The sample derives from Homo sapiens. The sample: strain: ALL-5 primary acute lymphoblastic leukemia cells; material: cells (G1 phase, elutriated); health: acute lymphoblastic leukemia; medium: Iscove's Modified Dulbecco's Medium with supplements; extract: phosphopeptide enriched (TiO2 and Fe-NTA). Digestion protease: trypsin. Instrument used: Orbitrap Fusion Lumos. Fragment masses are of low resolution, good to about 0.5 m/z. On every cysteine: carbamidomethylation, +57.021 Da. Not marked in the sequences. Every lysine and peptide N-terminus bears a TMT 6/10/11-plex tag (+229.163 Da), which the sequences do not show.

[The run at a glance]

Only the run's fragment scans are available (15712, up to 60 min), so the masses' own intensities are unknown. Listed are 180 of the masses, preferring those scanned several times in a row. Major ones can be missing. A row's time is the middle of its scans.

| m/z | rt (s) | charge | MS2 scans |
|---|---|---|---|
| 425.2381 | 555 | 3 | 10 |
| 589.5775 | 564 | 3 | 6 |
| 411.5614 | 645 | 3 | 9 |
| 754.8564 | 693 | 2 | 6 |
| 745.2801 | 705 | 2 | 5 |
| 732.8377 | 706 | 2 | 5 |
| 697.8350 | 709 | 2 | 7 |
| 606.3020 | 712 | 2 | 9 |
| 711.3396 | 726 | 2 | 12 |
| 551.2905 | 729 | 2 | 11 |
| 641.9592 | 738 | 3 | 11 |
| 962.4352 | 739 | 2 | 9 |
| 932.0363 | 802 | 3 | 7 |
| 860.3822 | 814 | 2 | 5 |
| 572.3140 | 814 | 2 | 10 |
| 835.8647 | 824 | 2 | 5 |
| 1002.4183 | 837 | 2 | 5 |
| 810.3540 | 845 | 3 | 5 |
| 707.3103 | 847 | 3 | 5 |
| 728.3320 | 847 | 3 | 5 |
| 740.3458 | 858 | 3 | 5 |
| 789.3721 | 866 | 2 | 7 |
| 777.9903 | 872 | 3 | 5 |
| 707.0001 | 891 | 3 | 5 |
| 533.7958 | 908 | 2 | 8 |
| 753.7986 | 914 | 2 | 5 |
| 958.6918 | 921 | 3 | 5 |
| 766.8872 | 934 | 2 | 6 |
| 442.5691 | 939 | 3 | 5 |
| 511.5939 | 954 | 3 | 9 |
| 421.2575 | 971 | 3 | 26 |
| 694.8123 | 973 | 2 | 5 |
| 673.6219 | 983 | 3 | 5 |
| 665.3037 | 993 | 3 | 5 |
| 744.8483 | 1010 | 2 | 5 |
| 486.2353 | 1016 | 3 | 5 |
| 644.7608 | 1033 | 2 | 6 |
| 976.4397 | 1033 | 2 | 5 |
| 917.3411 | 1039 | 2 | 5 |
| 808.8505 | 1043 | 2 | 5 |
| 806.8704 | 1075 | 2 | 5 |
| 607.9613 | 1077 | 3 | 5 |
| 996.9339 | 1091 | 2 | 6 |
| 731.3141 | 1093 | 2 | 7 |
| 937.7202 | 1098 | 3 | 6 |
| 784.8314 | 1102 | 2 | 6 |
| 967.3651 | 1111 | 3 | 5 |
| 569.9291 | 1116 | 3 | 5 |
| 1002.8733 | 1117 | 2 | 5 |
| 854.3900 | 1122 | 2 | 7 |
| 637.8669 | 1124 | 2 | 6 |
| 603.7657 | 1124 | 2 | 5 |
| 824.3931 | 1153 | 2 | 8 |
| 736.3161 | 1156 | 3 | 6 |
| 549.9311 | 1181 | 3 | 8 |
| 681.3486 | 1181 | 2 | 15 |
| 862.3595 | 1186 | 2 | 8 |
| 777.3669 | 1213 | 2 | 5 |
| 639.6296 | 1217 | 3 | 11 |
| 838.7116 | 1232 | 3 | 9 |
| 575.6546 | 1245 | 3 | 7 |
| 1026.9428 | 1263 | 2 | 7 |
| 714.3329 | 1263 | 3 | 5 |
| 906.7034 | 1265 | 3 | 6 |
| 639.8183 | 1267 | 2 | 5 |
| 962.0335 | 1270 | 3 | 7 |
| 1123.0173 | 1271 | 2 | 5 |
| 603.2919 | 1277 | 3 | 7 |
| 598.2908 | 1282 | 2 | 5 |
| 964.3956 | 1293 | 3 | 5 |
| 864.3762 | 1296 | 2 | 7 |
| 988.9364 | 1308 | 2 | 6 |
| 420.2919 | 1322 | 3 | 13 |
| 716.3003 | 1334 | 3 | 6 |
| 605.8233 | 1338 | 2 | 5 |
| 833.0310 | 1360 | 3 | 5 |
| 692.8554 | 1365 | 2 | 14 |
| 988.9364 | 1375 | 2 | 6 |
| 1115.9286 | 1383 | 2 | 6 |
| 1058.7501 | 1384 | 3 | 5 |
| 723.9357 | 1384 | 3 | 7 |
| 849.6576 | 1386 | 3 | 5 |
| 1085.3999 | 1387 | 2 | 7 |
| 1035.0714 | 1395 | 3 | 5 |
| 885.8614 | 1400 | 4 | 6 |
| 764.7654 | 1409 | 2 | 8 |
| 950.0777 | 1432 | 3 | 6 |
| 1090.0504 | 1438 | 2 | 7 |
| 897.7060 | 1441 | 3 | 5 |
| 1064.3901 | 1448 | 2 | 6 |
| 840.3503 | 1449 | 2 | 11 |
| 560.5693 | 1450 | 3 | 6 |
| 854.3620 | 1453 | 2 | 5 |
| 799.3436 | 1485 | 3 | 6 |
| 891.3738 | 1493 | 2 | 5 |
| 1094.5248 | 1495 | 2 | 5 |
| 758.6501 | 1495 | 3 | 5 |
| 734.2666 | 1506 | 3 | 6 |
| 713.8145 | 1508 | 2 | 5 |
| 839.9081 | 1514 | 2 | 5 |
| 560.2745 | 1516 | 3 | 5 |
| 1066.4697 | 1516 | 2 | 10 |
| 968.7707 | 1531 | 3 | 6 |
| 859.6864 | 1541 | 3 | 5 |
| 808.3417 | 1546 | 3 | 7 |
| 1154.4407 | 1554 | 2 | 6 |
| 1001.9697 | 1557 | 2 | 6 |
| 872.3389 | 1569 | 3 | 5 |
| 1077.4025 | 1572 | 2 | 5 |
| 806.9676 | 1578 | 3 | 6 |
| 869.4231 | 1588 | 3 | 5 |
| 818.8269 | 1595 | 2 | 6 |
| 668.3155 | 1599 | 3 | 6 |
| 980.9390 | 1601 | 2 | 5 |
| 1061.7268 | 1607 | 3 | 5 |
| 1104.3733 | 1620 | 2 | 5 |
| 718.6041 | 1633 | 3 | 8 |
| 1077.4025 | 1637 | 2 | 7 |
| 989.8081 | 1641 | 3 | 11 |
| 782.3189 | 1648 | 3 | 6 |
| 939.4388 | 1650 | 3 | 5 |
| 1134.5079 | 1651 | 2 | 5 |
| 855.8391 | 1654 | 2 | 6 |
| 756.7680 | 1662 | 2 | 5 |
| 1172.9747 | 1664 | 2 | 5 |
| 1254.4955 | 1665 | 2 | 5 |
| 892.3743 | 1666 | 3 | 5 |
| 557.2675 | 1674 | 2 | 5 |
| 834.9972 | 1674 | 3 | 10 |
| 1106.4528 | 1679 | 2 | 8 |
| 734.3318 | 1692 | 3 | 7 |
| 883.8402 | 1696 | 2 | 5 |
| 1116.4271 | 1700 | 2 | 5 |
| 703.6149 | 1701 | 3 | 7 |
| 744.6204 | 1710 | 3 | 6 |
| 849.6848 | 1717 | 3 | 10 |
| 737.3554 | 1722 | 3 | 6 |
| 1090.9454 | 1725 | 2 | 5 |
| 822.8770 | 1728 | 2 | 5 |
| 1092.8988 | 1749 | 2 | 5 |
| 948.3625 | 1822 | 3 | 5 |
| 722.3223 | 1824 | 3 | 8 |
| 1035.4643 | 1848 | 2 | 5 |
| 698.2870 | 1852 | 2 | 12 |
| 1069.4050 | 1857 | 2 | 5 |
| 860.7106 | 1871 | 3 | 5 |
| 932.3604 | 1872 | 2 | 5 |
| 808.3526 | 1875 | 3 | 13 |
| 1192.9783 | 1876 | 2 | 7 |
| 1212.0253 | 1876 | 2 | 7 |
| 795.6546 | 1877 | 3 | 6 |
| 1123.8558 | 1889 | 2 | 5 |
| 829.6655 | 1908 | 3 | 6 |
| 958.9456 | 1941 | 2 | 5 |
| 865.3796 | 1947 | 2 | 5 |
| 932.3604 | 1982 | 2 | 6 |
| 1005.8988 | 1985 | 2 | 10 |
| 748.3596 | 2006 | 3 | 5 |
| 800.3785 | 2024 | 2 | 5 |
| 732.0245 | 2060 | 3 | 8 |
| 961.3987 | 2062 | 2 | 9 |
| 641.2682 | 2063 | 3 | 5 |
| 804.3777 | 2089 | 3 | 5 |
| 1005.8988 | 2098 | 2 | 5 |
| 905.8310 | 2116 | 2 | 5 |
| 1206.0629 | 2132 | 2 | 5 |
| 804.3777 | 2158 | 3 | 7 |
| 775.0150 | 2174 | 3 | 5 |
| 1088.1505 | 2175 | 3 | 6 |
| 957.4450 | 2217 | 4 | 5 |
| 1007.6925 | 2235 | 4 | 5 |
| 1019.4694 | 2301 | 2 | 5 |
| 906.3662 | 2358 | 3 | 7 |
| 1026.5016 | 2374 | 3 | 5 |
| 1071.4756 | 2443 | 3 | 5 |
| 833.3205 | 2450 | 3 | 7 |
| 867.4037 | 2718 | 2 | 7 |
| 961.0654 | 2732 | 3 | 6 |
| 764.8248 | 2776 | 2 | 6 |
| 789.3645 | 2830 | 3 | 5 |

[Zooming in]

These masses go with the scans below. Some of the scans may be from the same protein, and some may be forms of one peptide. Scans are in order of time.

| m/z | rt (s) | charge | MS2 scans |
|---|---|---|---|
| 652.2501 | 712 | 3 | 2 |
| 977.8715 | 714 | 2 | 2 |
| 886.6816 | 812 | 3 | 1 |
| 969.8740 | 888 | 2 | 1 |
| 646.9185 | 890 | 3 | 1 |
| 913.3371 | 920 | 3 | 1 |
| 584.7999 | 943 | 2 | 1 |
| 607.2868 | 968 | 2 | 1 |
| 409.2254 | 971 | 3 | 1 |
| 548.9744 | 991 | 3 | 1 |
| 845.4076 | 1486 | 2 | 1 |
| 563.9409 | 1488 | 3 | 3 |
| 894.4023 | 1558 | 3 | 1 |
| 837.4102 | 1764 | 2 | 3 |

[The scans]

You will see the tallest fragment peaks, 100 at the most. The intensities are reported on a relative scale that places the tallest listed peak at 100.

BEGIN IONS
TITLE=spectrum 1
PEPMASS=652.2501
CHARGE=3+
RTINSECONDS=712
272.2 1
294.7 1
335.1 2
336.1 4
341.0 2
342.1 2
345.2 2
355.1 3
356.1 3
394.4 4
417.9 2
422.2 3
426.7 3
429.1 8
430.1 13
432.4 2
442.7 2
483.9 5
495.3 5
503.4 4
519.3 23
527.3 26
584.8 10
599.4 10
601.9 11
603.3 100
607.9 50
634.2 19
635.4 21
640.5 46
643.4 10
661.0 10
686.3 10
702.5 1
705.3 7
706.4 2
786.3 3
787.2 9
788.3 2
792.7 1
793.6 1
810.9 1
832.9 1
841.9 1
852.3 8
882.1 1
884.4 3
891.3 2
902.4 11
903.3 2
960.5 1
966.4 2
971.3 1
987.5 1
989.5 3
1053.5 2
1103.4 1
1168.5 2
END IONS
Proposed sequence: SDASDM(ox)NSDTS(ph)PSCR, 98%
From: Proline and serine-rich protein 2 (PROSER2, Q86WR7)
Fragment annotation: 335.1 y2, 422.2 y3, 519.3 y4, 686.3 y5, 787.2 y6, 902.4 y7, 989.5 y8, 495.3 y8(2+), 1103.4 y9, 432.4 b2, 705.3 b5, 852.3 b6, 966.4 b7, 483.9 b7(2+), 1053.5 b8, 527.3 b8(2+), 1168.5 b9, 584.8 b9(2+), 635.4 b10(2+), 345.2 y6-H3PO4(2+), 884.4 y7-H2O, 442.7 y7-H2O(2+), 634.2 y11-H3PO4(2+), 706.4 b5 13C, 788.3 y6 13C, 903.3 y7 13C

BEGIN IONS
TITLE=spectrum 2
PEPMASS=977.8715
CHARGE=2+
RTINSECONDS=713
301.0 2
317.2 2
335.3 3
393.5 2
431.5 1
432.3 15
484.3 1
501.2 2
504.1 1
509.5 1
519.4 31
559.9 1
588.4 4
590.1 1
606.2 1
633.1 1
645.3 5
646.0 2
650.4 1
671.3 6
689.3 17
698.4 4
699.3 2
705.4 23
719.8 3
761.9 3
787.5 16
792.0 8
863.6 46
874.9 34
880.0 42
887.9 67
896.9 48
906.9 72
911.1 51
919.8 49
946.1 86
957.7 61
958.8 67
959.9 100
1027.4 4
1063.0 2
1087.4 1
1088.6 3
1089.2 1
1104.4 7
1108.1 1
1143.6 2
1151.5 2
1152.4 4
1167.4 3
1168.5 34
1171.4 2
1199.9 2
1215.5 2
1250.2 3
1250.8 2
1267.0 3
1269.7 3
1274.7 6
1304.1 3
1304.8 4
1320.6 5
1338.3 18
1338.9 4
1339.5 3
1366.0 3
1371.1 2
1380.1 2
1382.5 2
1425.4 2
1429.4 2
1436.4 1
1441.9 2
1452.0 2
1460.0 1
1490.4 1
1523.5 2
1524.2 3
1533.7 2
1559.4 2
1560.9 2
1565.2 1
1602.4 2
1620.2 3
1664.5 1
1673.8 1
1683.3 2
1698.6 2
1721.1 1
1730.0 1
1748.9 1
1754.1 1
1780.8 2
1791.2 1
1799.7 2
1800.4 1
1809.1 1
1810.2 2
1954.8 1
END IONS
Same neutral mass as scan 1, in a different charge state and at about the same time. Recurring here: scan 1's b2, b5, b9, y2, y4 and y6.
Proposed sequence: SDASDM(ox)NSDTS(ph)PSCR, 85% / other, 15%
From: Proline and serine-rich protein 2 (PROSER2, Q86WR7)
Fragment annotation: 335.3 y2, 519.4 y4, 787.5 y6, 432.3 b2, 705.4 b5, 1168.5 b9, 1269.7 b10, 588.4 y5-H3PO4, 689.3 y6-H3PO4, 1152.4 y10-H3PO4

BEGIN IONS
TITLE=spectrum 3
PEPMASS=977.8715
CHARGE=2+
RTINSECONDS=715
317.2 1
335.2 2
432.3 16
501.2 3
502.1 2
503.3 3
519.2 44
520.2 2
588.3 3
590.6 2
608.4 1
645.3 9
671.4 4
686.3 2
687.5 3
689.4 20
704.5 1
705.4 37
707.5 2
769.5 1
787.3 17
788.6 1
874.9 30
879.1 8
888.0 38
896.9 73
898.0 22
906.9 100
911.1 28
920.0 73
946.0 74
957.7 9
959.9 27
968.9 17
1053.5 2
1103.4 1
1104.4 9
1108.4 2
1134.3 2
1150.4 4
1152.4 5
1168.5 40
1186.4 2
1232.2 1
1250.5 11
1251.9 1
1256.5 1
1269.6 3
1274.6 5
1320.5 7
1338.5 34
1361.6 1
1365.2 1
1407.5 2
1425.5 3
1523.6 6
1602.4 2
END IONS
Same precursor as scan 2 and at about the same time. Shared peaks include scan 2's b2, b5, b9, b10, y2, y4 and y6.
Proposed sequence: SDASDM(ox)NSDTS(ph)PSCR, 98%
From: Proline and serine-rich protein 2 (PROSER2, Q86WR7)
Fragment annotation: 335.2 y2, 519.2 y4, 686.3 y5, 787.3 y6, 1250.5 y10, 1523.6 y13, 432.3 b2, 503.3 b3, 705.4 b5, 1053.5 b8, 1168.5 b9, 1269.6 b10, 501.2 y4-H2O, 588.3 y5-H3PO4, 689.4 y6-H3PO4, 1152.4 y10-H3PO4, 1425.5 y13-H3PO4, 687.5 b5-H2O, 1150.4 b9-H2O, 1338.5 b11-H3PO4, 968.9 precursor-H2O(2+), 520.2 y4 13C

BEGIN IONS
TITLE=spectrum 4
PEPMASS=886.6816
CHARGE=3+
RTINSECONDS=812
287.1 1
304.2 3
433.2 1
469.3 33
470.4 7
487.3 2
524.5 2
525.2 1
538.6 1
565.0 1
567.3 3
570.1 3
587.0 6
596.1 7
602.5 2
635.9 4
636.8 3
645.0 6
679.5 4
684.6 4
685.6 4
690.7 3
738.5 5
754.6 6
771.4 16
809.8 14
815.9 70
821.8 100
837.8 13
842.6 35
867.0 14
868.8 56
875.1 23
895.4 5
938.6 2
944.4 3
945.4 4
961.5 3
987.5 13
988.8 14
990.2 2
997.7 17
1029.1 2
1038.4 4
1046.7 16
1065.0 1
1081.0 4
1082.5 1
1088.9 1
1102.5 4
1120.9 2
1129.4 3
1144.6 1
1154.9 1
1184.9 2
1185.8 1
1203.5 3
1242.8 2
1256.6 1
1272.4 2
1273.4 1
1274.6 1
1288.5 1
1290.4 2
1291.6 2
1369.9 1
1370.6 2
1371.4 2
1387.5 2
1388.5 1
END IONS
Proposed sequence: GLS(ph)PNNSGHDS(ph)TDTDSNHEER, 90% / GLSPNNS(ph)GHDS(ph)TDTDSNHEER, 5%
From: Zinc finger protein Aiolos (IKZF3, Q9UKT9)
Fragment annotation (top candidate): 304.2 y2, 771.4 y6, 987.5 y8, 1102.5 y9, 1203.5 y10, 1046.7 y18(2+), 567.3 b3, 645.0 b10(2+), 944.4 b15(2+), 1242.8 b20(2+), 1387.5 y12-H3PO4, 875.1 y15-H2O(2+), 988.8 y17-H2O(2+), 1081.0 y19-H3PO4(2+), 469.3 b3-H3PO4, 961.5 b7-H2O, 938.6 b8-H3PO4, 596.1 b10-H3PO4(2+), 635.9 b10-H2O(2+), 679.5 b11-H3PO4(2+), 837.8 b14-H3PO4(2+), 895.4 b15-H3PO4(2+), 997.7 y18-H3PO4(2+) or y17(2+), 470.4 b3-H3PO4 13C, 1388.5 y12-H3PO4 13C

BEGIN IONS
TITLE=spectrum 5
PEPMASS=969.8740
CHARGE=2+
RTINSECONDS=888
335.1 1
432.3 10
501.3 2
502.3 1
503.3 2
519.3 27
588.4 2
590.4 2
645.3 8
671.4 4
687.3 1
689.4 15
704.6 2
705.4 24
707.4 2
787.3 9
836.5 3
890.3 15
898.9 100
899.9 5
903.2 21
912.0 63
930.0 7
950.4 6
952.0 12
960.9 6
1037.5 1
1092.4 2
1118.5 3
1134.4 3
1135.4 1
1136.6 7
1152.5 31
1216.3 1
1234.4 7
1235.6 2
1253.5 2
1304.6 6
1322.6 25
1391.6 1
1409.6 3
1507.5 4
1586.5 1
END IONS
Against scan 2, this peptide measures about 15.99 Da lighter. Recurring here: scan 2's b2, b5, y2, y4 and y6. Moved by the same mass: scan 2's b9 to 1152.5, b10 to 1253.5.
Proposed sequence: SDASDMNSDTS(ph)PSCR, 98%
From: Proline and serine-rich protein 2 (PROSER2, Q86WR7)
Fragment annotation: 335.1 y2, 519.3 y4, 787.3 y6, 1234.4 y10, 1507.5 y13, 432.3 b2, 590.4 b4, 705.4 b5, 836.5 b6, 950.4 b7, 1037.5 b8, 1152.5 b9, 1253.5 b10, 588.4 y5-H3PO4, 689.4 y6-H3PO4, 1136.6 y10-H3PO4, 1409.6 y13-H3PO4, 1134.4 b9-H2O, 1322.6 b11-H3PO4, 960.9 precursor-H2O(2+)

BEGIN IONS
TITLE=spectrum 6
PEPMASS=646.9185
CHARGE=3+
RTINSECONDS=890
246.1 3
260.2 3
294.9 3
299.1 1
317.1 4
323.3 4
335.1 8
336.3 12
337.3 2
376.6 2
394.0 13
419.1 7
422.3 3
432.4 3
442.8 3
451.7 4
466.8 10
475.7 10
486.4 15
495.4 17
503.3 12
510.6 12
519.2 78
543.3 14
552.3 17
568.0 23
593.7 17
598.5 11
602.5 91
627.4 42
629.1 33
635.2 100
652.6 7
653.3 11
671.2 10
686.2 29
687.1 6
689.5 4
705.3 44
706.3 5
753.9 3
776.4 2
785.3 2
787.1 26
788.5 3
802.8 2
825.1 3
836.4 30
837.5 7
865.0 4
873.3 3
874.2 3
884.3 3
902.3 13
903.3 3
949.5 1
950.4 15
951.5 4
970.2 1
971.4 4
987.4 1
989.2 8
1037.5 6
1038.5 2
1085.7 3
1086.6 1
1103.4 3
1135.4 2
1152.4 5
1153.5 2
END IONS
Same neutral mass as scan 5, at another charge and at about the same time. The peaks in common include that scan's b5, b6, b7, b8, b9, y2 and y4.
Proposed sequence: SDASDMNSDTS(ph)PSCR, 95%
From: Proline and serine-rich protein 2 (PROSER2, Q86WR7)
Fragment annotation: 335.1 y2, 422.3 y3, 519.2 y4, 260.2 y4(2+), 686.2 y5, 902.3 y7, 451.7 y7(2+), 989.2 y8, 495.4 y8(2+), 1103.4 y9, 552.3 y9(2+), 705.3 b5, 836.4 b6, 950.4 b7, 475.7 b7(2+), 1037.5 b8, 1152.4 b9, 627.4 b10(2+), 884.3 y7-H2O, 442.8 y7-H2O(2+), 486.4 y8-H2O(2+), 543.3 y9-H2O(2+), 466.8 b7-H2O(2+), 568.0 b9-H2O(2+), 753.9 b13-H3PO4(2+), 503.3 b3 or y9-H3PO4(2+), 687.1 y5 13C, 706.3 b5 13C, 837.5 b6 13C, 903.3 y7 13C, 951.5 b7 13C, 1038.5 b8 13C, 1153.5 b9 13C

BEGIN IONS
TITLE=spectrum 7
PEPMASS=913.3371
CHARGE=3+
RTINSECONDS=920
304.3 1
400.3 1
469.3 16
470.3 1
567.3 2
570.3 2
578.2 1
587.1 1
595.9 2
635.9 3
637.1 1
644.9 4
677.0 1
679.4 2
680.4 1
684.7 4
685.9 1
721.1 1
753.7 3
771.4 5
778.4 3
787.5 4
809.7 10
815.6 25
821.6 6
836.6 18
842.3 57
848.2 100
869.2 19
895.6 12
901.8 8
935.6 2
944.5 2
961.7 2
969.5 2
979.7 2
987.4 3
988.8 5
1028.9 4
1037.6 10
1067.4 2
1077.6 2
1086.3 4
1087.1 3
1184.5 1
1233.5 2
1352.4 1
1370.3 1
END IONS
Proposed sequence: GLS(ph)PNNSGHDS(ph)TDT(ph)DSNHEER, 25% / GLS(ph)PNNS(ph)GHDSTDT(ph)DSNHEER, 20% / GLS(ph)PNNSGHDS(ph)TDTDS(ph)NHEER, 20% / GLS(ph)PNNS(ph)GHDSTDTDS(ph)NHEER, 15% / other, 20%
From: Zinc finger protein Aiolos (IKZF3, Q9UKT9), if the peptide is right
Fragment annotation (top candidate): 771.4 y6, 1086.3 y18(2+), 778.4 b5, 979.7 b7, 644.9 b10(2+), 836.6 b13(2+), 869.2 y7-NH3, 969.5 y8-H3PO4, 988.8 y17-H3PO4(2+), 1028.9 y17-H2O(2+), 1037.6 y18-H3PO4(2+), 469.3 b3-H3PO4, 961.7 b7-H2O, 635.9 b10-H2O(2+), 787.5 b13-H3PO4(2+), 935.6 b15-H3PO4(2+), 470.3 b3-H3PO4 13C

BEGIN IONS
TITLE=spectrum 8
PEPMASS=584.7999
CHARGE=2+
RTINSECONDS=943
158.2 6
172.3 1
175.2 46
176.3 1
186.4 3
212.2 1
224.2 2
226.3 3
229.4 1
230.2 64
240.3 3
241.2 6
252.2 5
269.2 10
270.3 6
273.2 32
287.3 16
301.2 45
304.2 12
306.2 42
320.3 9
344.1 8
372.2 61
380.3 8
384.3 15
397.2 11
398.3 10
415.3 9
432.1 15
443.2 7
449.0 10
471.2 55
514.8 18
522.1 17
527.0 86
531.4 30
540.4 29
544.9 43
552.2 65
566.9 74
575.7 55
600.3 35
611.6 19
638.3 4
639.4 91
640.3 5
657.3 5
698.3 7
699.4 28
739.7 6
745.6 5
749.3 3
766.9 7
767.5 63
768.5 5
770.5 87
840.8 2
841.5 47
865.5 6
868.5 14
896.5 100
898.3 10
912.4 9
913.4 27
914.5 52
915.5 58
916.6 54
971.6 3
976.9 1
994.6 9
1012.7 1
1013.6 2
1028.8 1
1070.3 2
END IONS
Proposed sequence: AAVS(ph)VQER, 99%
From: Proline and serine-rich protein 2 (PROSER2, Q86WR7)
Fragment annotation: 175.2 y1, 304.2 y2, 432.1 y3, 531.4 y4, 698.3 y5, 868.5 y7, 301.2 b1, 372.2 b2, 471.2 b3, 638.3 b4, 865.5 b6, 994.6 b7, 158.2 y1-NH3, 287.3 y2-NH3, 415.3 y3-NH3, 600.3 y5-H3PO4, 699.4 y6-H3PO4, 770.5 y7-H3PO4, 540.4 b4-H3PO4, 639.4 b5-H3PO4, 767.5 b6-H3PO4, 896.5 b7-H3PO4, 273.2 a1, 344.1 a2, 443.2 a3, 575.7 precursor-H2O(2+), 640.3 b5-H3PO4 13C, 768.5 b6-H3PO4 13C

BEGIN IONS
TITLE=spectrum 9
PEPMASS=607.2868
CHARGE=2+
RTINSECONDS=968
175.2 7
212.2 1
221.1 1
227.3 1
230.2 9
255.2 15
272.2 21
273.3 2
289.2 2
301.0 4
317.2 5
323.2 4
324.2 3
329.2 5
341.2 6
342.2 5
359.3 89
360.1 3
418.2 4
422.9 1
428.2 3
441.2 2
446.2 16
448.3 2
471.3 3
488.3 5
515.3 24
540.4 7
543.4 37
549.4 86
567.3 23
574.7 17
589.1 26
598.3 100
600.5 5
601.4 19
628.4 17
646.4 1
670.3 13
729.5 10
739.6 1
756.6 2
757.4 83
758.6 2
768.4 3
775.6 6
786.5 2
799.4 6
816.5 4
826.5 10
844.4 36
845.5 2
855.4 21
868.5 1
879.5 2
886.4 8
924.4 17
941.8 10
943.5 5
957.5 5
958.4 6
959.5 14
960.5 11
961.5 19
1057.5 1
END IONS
Proposed sequence: SES(ph)LESPR, 99%
From: Rho guanine nucleotide exchange factor 2 (ARHGEF2, Q92974)
Fragment annotation: 175.2 y1, 272.2 y2, 359.3 y3, 488.3 y4, 601.4 y5, 768.4 y6, 317.2 b1, 446.2 b2, 855.4 b5, 255.2 y2-NH3, 341.2 y3-H2O, 471.3 y4-NH3, 670.3 y6-H3PO4, 799.4 y7-H3PO4, 428.2 b2-H2O, 515.3 b3-H3PO4, 628.4 b4-H3PO4, 757.4 b5-H3PO4, 844.4 b6-H3PO4, 924.4 b6-H2O, 289.2 a1, 418.2 a2, 598.3 precursor-H2O(2+), 360.1 y3 13C, 758.6 b5-H3PO4 13C, 845.5 b6-H3PO4 13C

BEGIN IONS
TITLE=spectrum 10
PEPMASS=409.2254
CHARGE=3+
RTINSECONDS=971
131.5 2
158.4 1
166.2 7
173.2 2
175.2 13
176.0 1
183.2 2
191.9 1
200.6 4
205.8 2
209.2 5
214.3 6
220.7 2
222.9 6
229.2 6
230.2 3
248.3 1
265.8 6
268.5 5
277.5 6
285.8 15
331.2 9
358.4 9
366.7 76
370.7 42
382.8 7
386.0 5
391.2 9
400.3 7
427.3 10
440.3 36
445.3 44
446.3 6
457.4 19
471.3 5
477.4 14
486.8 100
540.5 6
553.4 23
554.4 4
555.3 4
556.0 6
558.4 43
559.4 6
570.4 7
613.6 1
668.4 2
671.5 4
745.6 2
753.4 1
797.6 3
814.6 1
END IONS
Proposed sequence: QSLLGS(ph)RR, 99%
From: Rho guanine nucleotide exchange factor 2 (ARHGEF2, Q92974)
Fragment annotation: 175.2 y1, 331.2 y2, 166.2 y2(2+), 668.4 y5, 391.2 y6(2+), 358.4 b1, 445.3 b2, 558.4 b3, 671.5 b4, 400.3 y3-H3PO4, 200.6 y3-H3PO4(2+), 457.4 y4-H3PO4, 229.2 y4-H3PO4(2+), 570.4 y5-H3PO4, 285.8 y5-H3PO4(2+), 386.0 y7-H3PO4(2+), 427.3 b2-H2O, 540.5 b3-H2O, 797.6 b6-H3PO4, 477.4 b7-H3PO4(2+), 446.3 b2 13C, 559.4 b3 13C

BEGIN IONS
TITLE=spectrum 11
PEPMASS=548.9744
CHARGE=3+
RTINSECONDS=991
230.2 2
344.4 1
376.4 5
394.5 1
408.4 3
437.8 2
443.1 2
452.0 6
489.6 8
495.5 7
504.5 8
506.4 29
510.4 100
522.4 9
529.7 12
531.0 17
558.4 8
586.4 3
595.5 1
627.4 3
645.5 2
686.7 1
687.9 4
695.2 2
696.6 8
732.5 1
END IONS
Proposed sequence: RTISQSSS(ph)LK, 85% / RTISQSS(ph)SLK, 10% / RTISQS(ph)SSLK, 5%
From: AF4/FMR2 family member 4 (AFF4, Q9UHB7)
Fragment annotation (top candidate): 376.4 y1, 489.6 y2, 408.4 b5(2+), 452.0 b6(2+), 495.5 b7(2+), 558.4 y3-H3PO4, 645.5 y4-H3PO4, 732.5 y5-H3PO4, 531.0 y8-H3PO4(2+), 529.7 b8-H3PO4(2+), 586.4 b9-H3PO4(2+)

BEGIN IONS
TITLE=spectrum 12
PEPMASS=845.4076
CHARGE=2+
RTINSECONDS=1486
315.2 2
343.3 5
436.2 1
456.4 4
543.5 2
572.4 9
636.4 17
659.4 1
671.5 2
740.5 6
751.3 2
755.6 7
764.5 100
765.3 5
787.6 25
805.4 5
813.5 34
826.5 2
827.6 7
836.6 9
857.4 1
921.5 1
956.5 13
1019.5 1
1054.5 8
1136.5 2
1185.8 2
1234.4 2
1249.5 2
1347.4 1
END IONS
Proposed sequence: ILSQS(ph)TDSLNM(ox)R, 90% / ILSQST(ph)DSLNM(ox)R, 5%
From: Rho guanine nucleotide exchange factor 2 (ARHGEF2, Q92974)
Fragment annotation (top candidate): 436.2 y3, 636.4 y5, 751.3 y6, 1019.5 y8, 343.3 b1, 456.4 b2, 543.5 b3, 671.5 b4, 1054.5 b7, 1136.5 y10-H3PO4, 1249.5 y11-H3PO4, 740.5 b5-H3PO4, 956.5 b7-H3PO4, 315.2 a1, 836.6 precursor-H2O(2+)

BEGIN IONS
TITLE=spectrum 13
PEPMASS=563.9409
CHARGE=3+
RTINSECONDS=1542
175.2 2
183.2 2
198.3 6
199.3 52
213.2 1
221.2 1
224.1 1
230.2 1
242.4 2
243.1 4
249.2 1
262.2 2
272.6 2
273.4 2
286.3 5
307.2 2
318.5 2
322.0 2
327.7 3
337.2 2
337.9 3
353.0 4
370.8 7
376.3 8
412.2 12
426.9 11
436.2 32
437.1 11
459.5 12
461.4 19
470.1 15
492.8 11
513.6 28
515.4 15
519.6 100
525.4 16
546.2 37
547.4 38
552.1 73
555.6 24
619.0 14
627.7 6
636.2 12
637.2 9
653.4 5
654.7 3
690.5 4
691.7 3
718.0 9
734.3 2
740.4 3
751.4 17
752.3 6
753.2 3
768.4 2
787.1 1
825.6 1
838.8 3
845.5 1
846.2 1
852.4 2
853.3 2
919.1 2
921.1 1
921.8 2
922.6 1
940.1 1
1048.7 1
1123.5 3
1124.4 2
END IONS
Proposed sequence: ILS(ph)QSTDSLNM(ox)R, 85% / ILSQS(ph)TDSLNM(ox)R, 10%
From: Rho guanine nucleotide exchange factor 2 (ARHGEF2, Q92974)
Fragment annotation (top candidate): 175.2 y1, 322.0 y2, 436.2 y3, 852.4 y7, 426.9 y7(2+), 627.7 b9(2+), 653.4 b4-H3PO4, 740.4 b5-H3PO4, 1123.5 b8-H2O, 619.0 b9-H2O(2+), 461.4 b6-H2O(2+) or y8-H2O(2+), 470.1 y8(2+) or b6(2+), 525.4 b3-H3PO4 or y9-H2O(2+), 636.2 y5 or b10-H3PO4(2+), 751.4 y6 or b4, 437.1 y3 13C, 1124.4 b8-H2O 13C

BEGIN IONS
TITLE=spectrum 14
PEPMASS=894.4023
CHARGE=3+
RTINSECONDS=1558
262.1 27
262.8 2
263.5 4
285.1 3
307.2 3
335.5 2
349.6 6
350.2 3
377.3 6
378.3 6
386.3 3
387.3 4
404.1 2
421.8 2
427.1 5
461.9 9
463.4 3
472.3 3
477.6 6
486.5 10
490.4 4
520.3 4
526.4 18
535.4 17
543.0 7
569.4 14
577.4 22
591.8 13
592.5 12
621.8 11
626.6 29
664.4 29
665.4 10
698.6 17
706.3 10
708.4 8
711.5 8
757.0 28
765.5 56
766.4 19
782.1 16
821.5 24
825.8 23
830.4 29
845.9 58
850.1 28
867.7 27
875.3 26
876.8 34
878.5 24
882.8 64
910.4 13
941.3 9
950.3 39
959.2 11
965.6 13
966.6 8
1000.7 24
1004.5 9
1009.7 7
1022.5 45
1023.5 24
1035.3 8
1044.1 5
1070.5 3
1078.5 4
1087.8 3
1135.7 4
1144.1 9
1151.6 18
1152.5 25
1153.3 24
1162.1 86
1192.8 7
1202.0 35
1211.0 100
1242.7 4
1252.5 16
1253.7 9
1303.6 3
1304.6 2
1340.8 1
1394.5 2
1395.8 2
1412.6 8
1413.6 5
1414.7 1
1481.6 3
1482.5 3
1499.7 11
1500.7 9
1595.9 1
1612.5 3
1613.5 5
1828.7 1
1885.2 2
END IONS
Proposed sequence: RNS(ph)EGSELSCTEGSLTSSLDSR, 98%
From: Rho GTPase-activating protein 21 (ARHGAP21, Q5T5U3)
Fragment annotation: 262.1 y2, 377.3 y3, 490.4 y4, 577.4 y5, 664.4 y6, 765.5 y7, 878.5 y8, 965.6 y9, 1022.5 y10, 1151.6 y11, 1499.7 y14, 386.3 b1, 535.4 b7(2+), 591.8 b8(2+), 830.4 b12(2+), 959.2 b15(2+), 1009.7 b16(2+), 1211.0 b20(2+), 569.4 b3-H3PO4, 285.1 b3-H3PO4(2+), 349.6 b4-H3PO4(2+), 378.3 b5-H3PO4(2+), 421.8 b6-H3PO4(2+), 486.5 b7-H3PO4(2+), 543.0 b8-H3PO4(2+), 757.0 b11-H2O(2+), 821.5 b12-H2O(2+), 850.1 b13-H2O(2+), 1000.7 b16-H2O(2+), 1044.1 b17-H2O(2+), 1144.1 b19-H2O(2+), 1202.0 b20-H2O(2+) or b20-NH3(2+), 1412.6 y13 or b10-NH3, 665.4 y6 13C, 766.4 y7 13C, 966.6 y9 13C, 1023.5 y10 13C, 1500.7 y14 13C

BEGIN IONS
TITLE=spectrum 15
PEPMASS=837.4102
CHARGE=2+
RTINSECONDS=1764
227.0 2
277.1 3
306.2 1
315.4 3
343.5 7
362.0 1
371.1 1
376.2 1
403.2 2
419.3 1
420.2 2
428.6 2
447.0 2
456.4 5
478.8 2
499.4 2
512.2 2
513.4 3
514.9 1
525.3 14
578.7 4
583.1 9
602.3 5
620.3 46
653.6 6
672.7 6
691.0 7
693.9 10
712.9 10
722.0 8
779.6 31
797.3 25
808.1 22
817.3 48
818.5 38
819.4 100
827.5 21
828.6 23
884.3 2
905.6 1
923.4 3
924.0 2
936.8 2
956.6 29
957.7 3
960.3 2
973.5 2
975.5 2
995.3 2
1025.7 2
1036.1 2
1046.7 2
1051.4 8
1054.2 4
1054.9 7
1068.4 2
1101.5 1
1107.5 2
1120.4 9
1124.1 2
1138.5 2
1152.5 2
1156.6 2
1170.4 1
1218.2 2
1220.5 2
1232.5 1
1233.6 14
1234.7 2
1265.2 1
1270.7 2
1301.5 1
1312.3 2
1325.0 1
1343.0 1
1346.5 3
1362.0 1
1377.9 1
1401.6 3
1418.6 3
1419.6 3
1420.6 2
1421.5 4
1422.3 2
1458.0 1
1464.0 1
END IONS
Relative to scan 12, this peptide measures about 15.99 Da lighter. The peaks in common include that scan's b1 and b2. Shifted by that mass: that scan's y5 to 620.3.
Proposed sequence: ILS(ph)QSTDSLNMR, 98%
From: Rho guanine nucleotide exchange factor 2 (ARHGEF2, Q92974)
Fragment annotation: 620.3 y5, 923.4 y8, 1051.4 y9, 343.5 b1, 456.4 b2, 602.3 y5-H2O, 819.4 y7-NH3, 1120.4 y10-H3PO4, 1233.6 y11-H3PO4, 525.3 b3-H3PO4, 653.6 b4-H3PO4, 956.6 b7-H3PO4, 1156.6 b9-H3PO4, 315.4 a1, 828.6 precursor-H2O(2+), 957.7 b7-H3PO4 13C, 1234.7 y11-H3PO4 13C

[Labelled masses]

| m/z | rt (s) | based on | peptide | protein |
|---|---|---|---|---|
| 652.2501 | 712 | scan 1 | SDASDM(ox)NSDTS(ph)PSCR | PROSER2 |
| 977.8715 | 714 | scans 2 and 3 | SDASDM(ox)NSDTS(ph)PSCR | PROSER2 |
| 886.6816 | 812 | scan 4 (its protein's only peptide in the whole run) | GLS(ph)PNNSGHDS(ph)TDTDSNHEER (site uncertain) | IKZF3 (rests on one peptide) |
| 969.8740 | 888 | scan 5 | SDASDMNSDTS(ph)PSCR | PROSER2 |
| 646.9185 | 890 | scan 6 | SDASDMNSDTS(ph)PSCR | PROSER2 |
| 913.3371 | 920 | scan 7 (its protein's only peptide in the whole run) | GLS(ph)PNNSGHDS(ph)TDT(ph)DSNHEER (only a guess) | IKZF3, if the peptide is right (rests on one peptide) |
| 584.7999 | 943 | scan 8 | AAVS(ph)VQER | PROSER2 |
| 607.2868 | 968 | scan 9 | SES(ph)LESPR | ARHGEF2 |
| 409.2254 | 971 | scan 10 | QSLLGS(ph)RR | ARHGEF2 |
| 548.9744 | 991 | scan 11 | RTISQSSS(ph)LK (site uncertain) | AFF4 |
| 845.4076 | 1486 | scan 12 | ILSQS(ph)TDSLNM(ox)R (site uncertain) | ARHGEF2 |
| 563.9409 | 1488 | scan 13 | ILS(ph)QSTDSLNM(ox)R (site uncertain) | ARHGEF2 |
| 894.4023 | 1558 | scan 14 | RNS(ph)EGSELSCTEGSLTSSLDSR | ARHGAP21 |
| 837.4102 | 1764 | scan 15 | ILS(ph)QSTDSLNMR | ARHGEF2 |

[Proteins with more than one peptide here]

- Scans 1, 2, 3, 5, 6 and 8: 2 peptides of Proline and serine-rich protein 2 (PROSER2, Q86WR7). These scans cover residues 8-22 and 274-281 of its 435 residues.
- Scans 9, 10, 12, 13 and 15: 3 peptides of Rho guanine nucleotide exchange factor 2 (ARHGEF2, Q92974). These scans cover residues 132-139, 170-181 and 643-650 of its 986 residues.